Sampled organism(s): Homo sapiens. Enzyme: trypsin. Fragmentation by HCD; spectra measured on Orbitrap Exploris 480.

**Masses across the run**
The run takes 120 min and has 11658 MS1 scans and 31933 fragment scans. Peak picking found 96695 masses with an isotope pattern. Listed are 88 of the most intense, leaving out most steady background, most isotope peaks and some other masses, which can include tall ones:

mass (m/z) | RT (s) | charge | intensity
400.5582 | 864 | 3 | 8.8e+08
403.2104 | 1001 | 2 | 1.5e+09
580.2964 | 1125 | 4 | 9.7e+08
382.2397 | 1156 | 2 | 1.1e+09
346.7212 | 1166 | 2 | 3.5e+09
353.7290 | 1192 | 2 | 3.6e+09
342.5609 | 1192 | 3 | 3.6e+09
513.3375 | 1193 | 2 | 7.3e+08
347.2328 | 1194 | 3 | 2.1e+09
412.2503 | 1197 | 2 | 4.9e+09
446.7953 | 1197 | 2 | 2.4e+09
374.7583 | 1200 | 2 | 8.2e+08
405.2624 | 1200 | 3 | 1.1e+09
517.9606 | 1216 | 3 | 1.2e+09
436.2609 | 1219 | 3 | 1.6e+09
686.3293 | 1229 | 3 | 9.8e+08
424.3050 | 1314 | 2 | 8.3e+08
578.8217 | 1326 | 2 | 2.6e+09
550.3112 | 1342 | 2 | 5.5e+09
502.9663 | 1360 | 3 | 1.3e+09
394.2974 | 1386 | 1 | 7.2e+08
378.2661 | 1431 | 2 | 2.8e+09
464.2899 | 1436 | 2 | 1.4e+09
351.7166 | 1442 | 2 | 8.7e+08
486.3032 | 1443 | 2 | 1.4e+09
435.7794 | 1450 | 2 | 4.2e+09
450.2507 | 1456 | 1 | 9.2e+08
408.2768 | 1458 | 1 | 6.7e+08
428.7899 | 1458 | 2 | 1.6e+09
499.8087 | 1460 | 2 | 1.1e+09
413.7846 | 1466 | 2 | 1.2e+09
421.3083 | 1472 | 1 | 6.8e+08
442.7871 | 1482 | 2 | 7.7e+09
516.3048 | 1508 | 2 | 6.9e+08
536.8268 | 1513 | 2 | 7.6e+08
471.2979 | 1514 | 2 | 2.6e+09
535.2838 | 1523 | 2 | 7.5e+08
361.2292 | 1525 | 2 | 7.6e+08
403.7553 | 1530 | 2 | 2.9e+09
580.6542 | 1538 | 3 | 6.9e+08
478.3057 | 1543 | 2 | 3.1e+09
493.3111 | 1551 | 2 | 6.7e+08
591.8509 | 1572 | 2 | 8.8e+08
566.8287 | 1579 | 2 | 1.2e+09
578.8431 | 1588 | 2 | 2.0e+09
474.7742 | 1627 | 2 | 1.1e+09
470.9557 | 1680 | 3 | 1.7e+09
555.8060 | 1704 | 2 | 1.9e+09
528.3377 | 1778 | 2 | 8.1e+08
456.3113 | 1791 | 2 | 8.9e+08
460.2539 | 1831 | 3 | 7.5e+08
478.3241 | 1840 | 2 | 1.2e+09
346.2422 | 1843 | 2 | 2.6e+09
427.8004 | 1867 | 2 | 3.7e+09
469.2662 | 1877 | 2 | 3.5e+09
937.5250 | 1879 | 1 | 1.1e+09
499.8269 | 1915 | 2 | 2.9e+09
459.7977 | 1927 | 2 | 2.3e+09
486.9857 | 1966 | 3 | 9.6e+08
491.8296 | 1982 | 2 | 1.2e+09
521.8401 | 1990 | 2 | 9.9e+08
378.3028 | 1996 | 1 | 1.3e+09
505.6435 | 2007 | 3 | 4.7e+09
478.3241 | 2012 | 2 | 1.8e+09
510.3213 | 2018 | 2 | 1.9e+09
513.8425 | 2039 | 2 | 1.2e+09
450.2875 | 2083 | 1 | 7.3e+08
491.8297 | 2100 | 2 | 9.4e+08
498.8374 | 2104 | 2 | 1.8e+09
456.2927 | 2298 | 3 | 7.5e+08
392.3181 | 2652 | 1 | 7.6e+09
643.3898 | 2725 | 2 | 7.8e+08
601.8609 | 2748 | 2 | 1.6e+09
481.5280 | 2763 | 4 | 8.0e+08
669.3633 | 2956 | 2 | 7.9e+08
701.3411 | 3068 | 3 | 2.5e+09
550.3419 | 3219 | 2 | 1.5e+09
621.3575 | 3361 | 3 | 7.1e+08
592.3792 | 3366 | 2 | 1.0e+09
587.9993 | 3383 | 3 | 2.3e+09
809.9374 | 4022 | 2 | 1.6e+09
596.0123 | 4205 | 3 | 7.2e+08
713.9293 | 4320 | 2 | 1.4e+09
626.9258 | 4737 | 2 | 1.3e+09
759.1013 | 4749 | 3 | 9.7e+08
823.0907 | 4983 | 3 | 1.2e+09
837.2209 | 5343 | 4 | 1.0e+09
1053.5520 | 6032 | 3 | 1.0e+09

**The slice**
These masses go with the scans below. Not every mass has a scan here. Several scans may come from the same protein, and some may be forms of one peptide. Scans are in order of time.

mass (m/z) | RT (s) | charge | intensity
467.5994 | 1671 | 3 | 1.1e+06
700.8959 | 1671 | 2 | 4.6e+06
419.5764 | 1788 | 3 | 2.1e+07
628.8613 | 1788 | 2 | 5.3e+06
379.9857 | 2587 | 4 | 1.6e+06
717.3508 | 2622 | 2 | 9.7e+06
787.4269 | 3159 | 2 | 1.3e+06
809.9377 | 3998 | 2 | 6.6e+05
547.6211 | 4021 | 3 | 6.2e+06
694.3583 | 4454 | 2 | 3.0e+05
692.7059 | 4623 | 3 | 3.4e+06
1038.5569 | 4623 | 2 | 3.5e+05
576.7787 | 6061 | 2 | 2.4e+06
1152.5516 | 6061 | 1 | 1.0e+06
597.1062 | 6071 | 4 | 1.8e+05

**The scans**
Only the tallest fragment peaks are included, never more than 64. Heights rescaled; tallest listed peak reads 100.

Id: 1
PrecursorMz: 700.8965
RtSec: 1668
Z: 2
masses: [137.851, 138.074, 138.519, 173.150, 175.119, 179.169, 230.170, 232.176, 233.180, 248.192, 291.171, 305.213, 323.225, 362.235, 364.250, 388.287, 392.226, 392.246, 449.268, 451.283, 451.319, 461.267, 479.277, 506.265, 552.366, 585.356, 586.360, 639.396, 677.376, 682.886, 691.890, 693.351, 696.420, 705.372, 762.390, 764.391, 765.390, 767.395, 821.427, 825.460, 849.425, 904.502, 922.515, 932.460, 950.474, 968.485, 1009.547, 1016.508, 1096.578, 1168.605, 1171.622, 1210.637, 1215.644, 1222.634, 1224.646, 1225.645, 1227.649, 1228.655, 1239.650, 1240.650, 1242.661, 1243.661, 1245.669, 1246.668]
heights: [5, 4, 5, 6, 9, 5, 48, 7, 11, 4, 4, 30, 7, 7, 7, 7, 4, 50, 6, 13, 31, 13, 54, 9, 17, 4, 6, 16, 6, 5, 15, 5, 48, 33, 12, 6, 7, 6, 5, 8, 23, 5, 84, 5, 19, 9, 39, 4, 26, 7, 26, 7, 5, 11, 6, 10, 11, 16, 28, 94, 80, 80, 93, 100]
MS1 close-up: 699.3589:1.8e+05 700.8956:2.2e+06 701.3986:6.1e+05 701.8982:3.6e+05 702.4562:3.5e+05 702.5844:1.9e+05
Assignments:
ion	m/z
y1+	451.319
y2+	552.366
y3+	639.396
y4+	696.420
y5+	825.460
y6+	922.515
y7+	1009.547
b1+	392.246
b2+	479.277
b4+	705.372
b5+	762.390
b6+	849.425
b7+	950.474
y6-H2O+	904.502
b2-H2O+	461.267
b7-H2O+	932.460
a1+	364.250
a2+	451.283
a4+	677.376
a6+	821.427
p-H2O++	691.890
whole tag	305.213
Plausible peptides: {"[+304.2071]-SSPEGSTK[+304.2071]": 0.99}

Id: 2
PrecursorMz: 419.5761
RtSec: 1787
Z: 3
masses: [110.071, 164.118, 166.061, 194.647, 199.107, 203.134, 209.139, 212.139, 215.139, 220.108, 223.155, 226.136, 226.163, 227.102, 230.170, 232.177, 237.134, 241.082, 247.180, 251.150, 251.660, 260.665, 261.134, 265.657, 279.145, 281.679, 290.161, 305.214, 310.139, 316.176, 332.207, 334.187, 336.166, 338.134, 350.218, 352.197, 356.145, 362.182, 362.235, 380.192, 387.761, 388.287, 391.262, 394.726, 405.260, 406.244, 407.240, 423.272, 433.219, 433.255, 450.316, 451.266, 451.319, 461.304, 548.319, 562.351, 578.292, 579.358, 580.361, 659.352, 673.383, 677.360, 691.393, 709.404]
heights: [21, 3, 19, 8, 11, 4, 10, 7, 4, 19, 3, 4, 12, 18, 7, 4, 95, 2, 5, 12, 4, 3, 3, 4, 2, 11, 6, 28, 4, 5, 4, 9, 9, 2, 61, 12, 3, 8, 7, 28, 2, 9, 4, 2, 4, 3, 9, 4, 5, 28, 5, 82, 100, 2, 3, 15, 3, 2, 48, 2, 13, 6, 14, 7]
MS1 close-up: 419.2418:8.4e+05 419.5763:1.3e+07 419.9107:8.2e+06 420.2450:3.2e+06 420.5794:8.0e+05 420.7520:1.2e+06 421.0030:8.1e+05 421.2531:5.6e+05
Assignments:
ion	m/z
y1+	451.319
y1++	226.163
y2+	580.361
y3+	709.404
b2+	237.134
b3+	350.218
b4+	451.266
b4++	226.136
b5+	548.319
b6+	677.360
y2-H2O+	562.351
y2-H2O++	281.679
y3-H2O+	691.393
y4-H2O++	394.726
b3-H2O+	332.207
b4-H2O+	433.255
b5-H2O++	265.657
b6-H2O+	659.352
a2+	209.139
a4+	423.272
internal-TP	199.107
internal-LT	215.139
internal-HL-CO	223.155
internal-PE	227.102
internal-HL	251.150
internal-HLT-H2O	334.187
internal-PEE-H2O	338.134
internal-HLT	352.197
internal-PEE	356.145
immonium H	110.071
whole tag	305.214
Plausible peptides: {"VHLTPEEK[+304.2071]": 0.99}

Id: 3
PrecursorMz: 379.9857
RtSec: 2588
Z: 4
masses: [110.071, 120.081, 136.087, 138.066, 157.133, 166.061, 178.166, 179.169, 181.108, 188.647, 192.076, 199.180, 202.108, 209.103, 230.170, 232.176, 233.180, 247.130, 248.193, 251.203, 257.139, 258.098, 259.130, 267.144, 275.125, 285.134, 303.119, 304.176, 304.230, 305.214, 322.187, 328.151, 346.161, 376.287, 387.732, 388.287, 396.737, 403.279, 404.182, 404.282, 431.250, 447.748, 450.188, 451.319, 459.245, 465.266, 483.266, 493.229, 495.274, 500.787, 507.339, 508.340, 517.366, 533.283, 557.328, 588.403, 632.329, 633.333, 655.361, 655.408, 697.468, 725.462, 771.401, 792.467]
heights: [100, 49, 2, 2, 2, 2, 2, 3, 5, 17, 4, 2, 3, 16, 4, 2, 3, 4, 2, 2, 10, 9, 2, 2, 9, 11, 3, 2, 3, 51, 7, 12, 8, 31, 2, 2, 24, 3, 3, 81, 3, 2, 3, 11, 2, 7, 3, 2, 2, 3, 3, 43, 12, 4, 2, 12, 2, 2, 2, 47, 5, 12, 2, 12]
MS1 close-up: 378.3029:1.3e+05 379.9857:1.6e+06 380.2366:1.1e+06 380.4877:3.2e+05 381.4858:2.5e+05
Assignments:
ion	m/z
y1+	451.319
y2+	508.340
y3+	655.408
y4+	792.467
y4++	396.737
y5++	465.266
y6++	500.787
y7++	557.328
b1+	404.282
b2+	517.366
b3+	588.403
b4+	725.462
a1+	376.287
a4+	697.468
internal-AH-CO	181.108
internal-AH	209.103
internal-HH-CO	247.130
internal-HF-CO	257.139
internal-HH	275.125
internal-HF	285.134
internal-LAH	322.187
internal-AHH	346.161
internal-LAHH	459.245
internal-AHHF	493.229
immonium H	110.071
immonium F	120.081
whole tag	305.214
Plausible peptides: {"[+304.2071]-VLAHHFGK[+304.2071]": 0.99}

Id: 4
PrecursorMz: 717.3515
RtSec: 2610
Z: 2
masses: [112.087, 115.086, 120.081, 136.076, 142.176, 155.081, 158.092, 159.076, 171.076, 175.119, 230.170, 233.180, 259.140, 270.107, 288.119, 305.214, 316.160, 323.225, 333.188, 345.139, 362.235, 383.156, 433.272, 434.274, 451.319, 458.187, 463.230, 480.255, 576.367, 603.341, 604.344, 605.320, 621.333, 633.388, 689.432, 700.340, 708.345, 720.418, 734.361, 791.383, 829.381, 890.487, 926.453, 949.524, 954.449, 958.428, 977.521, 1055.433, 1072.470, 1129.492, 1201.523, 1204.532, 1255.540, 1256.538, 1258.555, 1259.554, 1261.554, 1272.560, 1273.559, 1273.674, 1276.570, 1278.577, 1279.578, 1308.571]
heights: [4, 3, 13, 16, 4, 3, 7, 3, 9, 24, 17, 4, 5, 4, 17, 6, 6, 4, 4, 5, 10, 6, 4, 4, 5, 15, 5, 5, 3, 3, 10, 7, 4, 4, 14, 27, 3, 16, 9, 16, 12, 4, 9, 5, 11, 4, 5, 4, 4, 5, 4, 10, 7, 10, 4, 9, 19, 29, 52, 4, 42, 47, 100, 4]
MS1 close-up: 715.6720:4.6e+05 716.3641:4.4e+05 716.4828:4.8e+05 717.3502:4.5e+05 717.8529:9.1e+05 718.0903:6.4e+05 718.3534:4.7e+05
Assignments:
ion	m/z
y1+	175.119
y3+	333.188
y4+	480.255
y6+	700.340
y7+	829.381
y8+	958.428
y9+	1072.470
b1+	362.235
b3+	605.320
b4+	734.361
b5+	791.383
b6+	954.449
y1-NH3+	158.092
y2-NH3+	259.140
y3-NH3+	316.160
y4-NH3+	463.230
y9-NH3+	1055.433
a6+	926.453
p-H2O++	708.345
immonium R-NH3	112.087
immonium F	120.081
immonium Y	136.076
whole tag	305.214
Plausible peptides: {"[+304.2071]-GNEEGYFGTR": 0.99}

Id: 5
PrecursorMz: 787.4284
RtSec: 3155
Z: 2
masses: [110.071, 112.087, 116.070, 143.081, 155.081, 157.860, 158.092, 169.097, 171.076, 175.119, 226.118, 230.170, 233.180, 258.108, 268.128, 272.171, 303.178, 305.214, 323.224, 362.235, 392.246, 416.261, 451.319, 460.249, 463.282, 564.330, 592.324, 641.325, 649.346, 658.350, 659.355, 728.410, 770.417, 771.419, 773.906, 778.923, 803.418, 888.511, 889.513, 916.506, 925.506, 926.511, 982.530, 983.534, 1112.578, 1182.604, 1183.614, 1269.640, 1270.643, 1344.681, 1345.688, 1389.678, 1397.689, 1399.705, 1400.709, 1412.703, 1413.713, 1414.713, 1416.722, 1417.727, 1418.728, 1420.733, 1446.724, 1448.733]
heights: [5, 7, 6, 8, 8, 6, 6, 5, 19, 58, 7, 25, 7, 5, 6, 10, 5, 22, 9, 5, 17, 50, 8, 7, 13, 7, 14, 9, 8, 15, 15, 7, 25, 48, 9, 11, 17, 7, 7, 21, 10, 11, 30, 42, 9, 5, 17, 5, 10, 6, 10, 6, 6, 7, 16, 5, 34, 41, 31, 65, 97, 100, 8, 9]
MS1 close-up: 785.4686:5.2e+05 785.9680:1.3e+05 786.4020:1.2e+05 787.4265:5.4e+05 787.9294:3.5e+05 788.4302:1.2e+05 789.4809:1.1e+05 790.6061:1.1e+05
Assignments:
ion	m/z
y1+	175.119
y4+	460.249
y6+	658.350
y9+	925.506
y10+	982.530
y12+	1182.604
b1+	392.246
b2+	463.282
b3+	592.324
b4+	649.346
b6+	803.418
b7+	916.506
y1-NH3+	158.092
y6-NH3+	641.325
a3+	564.330
a7+	888.511
internal-AEG	258.108
immonium R-NH3	112.087
whole tag	305.214
a7+ iso1	889.513
y9+ iso1	926.511
Plausible peptides: {"[+304.2071]-SAEGPGLPTGVER": 0.99}

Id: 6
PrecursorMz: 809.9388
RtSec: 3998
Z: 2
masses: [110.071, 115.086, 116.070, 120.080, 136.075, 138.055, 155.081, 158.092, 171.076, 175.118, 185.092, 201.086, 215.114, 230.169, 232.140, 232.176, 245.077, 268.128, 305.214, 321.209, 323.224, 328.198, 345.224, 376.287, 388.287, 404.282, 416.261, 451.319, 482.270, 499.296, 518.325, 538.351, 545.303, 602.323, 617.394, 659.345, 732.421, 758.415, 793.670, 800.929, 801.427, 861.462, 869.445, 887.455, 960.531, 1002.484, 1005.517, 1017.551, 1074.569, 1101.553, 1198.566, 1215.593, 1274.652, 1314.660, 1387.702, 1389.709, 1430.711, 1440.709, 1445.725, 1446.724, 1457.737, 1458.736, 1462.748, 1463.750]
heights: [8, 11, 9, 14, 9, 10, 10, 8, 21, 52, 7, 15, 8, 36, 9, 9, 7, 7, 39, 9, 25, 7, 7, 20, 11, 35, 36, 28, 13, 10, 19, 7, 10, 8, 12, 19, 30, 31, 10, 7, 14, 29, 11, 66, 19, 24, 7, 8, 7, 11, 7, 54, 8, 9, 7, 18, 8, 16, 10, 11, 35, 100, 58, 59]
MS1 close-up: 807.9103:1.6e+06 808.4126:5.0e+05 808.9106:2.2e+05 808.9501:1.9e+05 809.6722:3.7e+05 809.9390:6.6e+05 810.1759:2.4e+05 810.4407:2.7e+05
Assignments:
ion	m/z
y1+	175.118
y2+	232.140
y3+	345.224
y4+	416.261
y5+	545.303
y6+	602.323
y7+	659.345
y8+	758.415
y9+	887.455
y10+	1002.484
y11+	1101.553
y12+	1215.593
b1+	404.282
b2+	518.325
b3+	617.394
b4+	732.421
b5+	861.462
b6+	960.531
b7+	1017.551
b8+	1074.569
b10+	1274.652
y1-NH3+	158.092
y2-NH3+	215.114
y3-NH3+	328.198
y9-H2O+	869.445
y12-NH3+	1198.566
a1+	376.287
p-H2O++	800.929
p-NH3++	801.427
internal-EA	201.086
internal-DE	245.077
whole tag	305.214
Plausible peptides: {"[+304.2071]-VNVDEVGGEALGR": 0.99}

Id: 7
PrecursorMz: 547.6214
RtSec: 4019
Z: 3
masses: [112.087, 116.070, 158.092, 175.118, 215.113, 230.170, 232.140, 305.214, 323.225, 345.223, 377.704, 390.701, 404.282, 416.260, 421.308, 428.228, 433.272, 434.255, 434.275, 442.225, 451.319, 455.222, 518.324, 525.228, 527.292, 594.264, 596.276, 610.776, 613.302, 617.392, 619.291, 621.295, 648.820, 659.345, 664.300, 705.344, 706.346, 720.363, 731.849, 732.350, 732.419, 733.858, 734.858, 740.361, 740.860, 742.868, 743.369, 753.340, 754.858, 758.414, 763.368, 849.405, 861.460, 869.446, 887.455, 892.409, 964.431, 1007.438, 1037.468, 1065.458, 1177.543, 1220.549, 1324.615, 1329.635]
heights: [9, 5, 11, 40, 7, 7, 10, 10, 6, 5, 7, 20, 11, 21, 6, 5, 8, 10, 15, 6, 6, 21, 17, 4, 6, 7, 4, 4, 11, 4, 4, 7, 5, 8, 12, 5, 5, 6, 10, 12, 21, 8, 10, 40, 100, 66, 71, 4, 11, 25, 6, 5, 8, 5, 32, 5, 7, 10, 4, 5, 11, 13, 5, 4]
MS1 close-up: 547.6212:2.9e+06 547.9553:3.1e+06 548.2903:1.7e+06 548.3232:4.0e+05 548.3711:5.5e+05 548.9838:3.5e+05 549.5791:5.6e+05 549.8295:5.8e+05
Relative to scan 6, the neutral mass is about 21.98 Da heavier. Recurring here: scan 6's b3+, b4+, y1+, y2+, y3+, y4+, y7+ and y8+.
Assignments:
ion	m/z
y1+	175.118
y2+	232.140
y3+	345.223
y4+	416.260
y7+	659.345
y8+	758.414
y9++	455.222
y12++	619.291
b1+	404.282
b2+	518.324
b3+	617.392
b4+	732.419
y1-NH3+	158.092
y2-NH3+	215.113
y5-H2O+	527.292
y9-NH3+	892.409
y10-NH3+	1007.438
y12-NH3+	1220.549
y12-NH3++	610.776
immonium R-NH3	112.087
whole tag	305.214
Plausible peptides: {"[+304.2071]-VNVDEVGGEALGR, carrying a sodium ion in place of a proton (+21.982 Da) at an undetermined site": 0.90}

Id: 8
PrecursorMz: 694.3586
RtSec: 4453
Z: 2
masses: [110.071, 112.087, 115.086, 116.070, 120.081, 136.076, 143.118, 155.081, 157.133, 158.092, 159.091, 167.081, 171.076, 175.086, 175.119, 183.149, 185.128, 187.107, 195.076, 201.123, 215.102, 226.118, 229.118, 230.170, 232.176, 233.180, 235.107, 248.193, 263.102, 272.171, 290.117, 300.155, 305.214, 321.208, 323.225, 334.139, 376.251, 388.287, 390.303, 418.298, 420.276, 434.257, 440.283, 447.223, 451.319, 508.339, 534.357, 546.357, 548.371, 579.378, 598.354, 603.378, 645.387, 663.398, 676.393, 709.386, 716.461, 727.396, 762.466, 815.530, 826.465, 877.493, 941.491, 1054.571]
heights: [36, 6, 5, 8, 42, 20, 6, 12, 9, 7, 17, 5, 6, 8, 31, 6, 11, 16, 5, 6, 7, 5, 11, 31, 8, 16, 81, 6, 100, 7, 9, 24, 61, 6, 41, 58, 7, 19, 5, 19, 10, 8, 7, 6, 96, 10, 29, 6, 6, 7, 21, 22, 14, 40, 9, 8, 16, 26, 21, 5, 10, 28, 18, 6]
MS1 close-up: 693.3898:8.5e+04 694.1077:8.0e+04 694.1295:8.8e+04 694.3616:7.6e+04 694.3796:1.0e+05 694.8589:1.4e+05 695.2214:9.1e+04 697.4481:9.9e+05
Assignments:
ion	m/z
y1+	451.319
y2+	598.354
y3+	727.396
y4+	826.465
y5+	941.491
y6+	1054.571
b2+	263.102
b3+	334.139
b4+	447.223
y2-CH4SO+	534.357
y3-CH4SO+	663.398
y3-H2O+	709.386
y4-CH4SO+	762.466
y5-CH4SO+	877.493
a2+	235.107
internal-ALD	300.155
immonium F	120.081
whole tag	305.214
Plausible peptides: {"DFALDVEM[+15.9949]K[+304.2071]": 0.99}

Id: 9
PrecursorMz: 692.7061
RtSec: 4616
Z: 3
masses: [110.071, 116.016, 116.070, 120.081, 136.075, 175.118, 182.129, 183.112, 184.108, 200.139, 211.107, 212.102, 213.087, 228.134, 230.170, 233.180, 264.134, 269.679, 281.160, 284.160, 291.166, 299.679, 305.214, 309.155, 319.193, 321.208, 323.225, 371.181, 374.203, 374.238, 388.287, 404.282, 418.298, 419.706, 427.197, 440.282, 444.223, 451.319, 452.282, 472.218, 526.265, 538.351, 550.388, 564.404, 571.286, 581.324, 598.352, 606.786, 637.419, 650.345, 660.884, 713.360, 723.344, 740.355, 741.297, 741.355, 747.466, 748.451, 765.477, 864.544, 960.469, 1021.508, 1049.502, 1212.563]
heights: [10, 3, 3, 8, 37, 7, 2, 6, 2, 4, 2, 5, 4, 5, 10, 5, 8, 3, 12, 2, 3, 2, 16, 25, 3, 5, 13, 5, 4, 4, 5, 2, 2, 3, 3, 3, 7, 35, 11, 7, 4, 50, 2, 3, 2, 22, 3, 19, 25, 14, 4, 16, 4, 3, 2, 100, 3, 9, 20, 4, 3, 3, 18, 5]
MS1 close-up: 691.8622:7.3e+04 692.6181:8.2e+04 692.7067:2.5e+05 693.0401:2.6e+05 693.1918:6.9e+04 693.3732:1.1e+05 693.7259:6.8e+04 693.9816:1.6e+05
Assignments:
ion	m/z
y1+	451.319
y2+	538.351
y2++	269.679
y3+	637.419
y4+	765.477
y5+	864.544
b1+	452.282
b2+	581.324
b3+	741.355
b6+	1049.502
b7+	1212.563
y4-H2O+	747.466
y4-NH3+	748.451
y4-H2O++	374.238
b3-H2O+	723.344
a3+	713.360
a6+	1021.508
internal-PN-CO	184.108
internal-VQ-CO	200.139
internal-PN	212.102
internal-VQ	228.134
internal-PPN	309.155
internal-PPNY	472.218
internal-PPNYV	571.286
immonium F	120.081
immonium Y	136.075
whole tag	305.214
Plausible peptides: {"[+304.2071]-FEC[+57.0215]PPNYVQVSK[+304.2071]": 0.99}

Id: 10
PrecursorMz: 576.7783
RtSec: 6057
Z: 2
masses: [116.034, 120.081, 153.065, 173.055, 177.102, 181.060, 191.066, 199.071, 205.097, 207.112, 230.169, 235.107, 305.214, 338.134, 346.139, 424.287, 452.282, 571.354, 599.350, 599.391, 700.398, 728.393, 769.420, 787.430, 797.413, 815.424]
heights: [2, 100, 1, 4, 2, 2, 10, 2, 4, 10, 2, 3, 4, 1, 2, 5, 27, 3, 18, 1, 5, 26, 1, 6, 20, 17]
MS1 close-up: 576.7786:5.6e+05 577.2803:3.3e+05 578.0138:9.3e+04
Assignments:
ion	m/z
y2+	191.066
y3+	338.134
b1+	452.282
b2+	599.350
b3+	728.393
b4+	815.424
y1-H2O+	116.034
y2-H2O+	173.055
b4-H2O+	797.413
a1+	424.287
a2+	571.354
a3+	700.398
a4+	787.430
internal-FG-CO	177.102
internal-FG	205.097
internal-SF-CO	207.112
internal-SF	235.107
immonium F	120.081
whole tag	305.214
Plausible peptides: {"[+304.2071]-FFESFGD": 0.98}

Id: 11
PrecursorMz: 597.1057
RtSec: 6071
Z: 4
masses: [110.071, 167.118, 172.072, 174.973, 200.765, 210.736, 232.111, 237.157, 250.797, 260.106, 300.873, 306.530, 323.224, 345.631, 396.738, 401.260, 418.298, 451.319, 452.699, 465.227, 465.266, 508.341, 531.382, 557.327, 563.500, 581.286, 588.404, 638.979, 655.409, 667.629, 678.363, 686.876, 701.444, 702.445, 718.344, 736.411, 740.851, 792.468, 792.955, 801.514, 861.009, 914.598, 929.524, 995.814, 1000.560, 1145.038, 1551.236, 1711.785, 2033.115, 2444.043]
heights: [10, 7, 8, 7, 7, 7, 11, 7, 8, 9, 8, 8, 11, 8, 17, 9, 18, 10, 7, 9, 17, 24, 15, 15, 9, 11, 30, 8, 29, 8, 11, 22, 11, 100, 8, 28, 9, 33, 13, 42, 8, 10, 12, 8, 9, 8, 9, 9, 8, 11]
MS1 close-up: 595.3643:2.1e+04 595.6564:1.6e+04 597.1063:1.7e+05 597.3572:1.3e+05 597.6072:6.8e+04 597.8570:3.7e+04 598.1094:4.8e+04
Against scan 3, this peptide measures about 868.48 Da heavier. Shared peaks include scan 3's y1+, y2+, y3+, y4+, y4++, y5++ and y7++.
Assignments:
ion	m/z
y1+	451.319
y2+	508.341
y3+	655.409
y4+	792.468
y4++	396.738
y5+	929.524
y5++	465.266
y6+	1000.560
y7++	557.327
y9++	686.876
y10++	736.411
y11++	792.955
b1+	418.298
b2+	531.382
b3+	588.404
b4+	702.445
b5+	801.514
b6+	914.598
y9-NH3++	678.363
internal-GN	172.072
internal-VC[+57.0215]-CO	232.111
internal-VC[+57.0215]	260.106
immonium H	110.071
Plausible peptides: {"[+304.2071]-LLGNVLVC[+57.0215]VLAHHFGK[+304.2071]": 0.99}

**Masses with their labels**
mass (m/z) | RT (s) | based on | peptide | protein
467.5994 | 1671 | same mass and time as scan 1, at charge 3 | [+304.2071]-SSPEGSTK[+304.2071] | FBLN2
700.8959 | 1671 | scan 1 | [+304.2071]-SSPEGSTK[+304.2071] | FBLN2
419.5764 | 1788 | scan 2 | VHLTPEEK[+304.2071] | HBB (or a close relative)
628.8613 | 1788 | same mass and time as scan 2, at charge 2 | VHLTPEEK[+304.2071] | HBB (or a close relative)
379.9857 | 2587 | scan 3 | [+304.2071]-VLAHHFGK[+304.2071] | HBB (or a close relative)
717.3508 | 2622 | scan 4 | [+304.2071]-GNEEGYFGTR | FBLN2
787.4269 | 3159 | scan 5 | [+304.2071]-SAEGPGLPTGVER | SVIL
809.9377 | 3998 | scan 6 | [+304.2071]-VNVDEVGGEALGR | HBB (or a close relative)
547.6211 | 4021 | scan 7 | [+304.2071]-VNVDEVGGEALGR with a sodium ion in place of a proton (+21.982 Da) (unlocalised) | HBB (or a close relative)
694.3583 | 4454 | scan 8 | DFALDVEM[+15.9949]K[+304.2071] | FBLN2
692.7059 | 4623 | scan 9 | [+304.2071]-FEC[+57.0215]PPNYVQVSK[+304.2071] | FBLN2
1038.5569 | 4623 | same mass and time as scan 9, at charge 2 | [+304.2071]-FEC[+57.0215]PPNYVQVSK[+304.2071] | FBLN2
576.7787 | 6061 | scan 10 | [+304.2071]-FFESFGD | HBB (or a close relative)
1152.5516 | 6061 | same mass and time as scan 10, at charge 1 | [+304.2071]-FFESFGD | HBB (or a close relative)
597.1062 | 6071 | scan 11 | [+304.2071]-LLGNVLVC[+57.0215]VLAHHFGK[+304.2071] | HBB (or a close relative)

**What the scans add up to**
- Scans 1, 4, 8 and 9: 4 peptides of Fibulin-2 (FBLN2, P98095). These scans cover residues 432-439, 1054-1065, 1124-1133 and 1153-1161 of its 1184 residues.
- Scans 2, 3, 6, 7, 10 and 11: 5 peptides of Hemoglobin subunit beta (HBB, P68871). These scans cover residues 2-9, 19-31, 42-48 and 106-121 of its 147 residues. 2 of the peptides could also come from a close relative.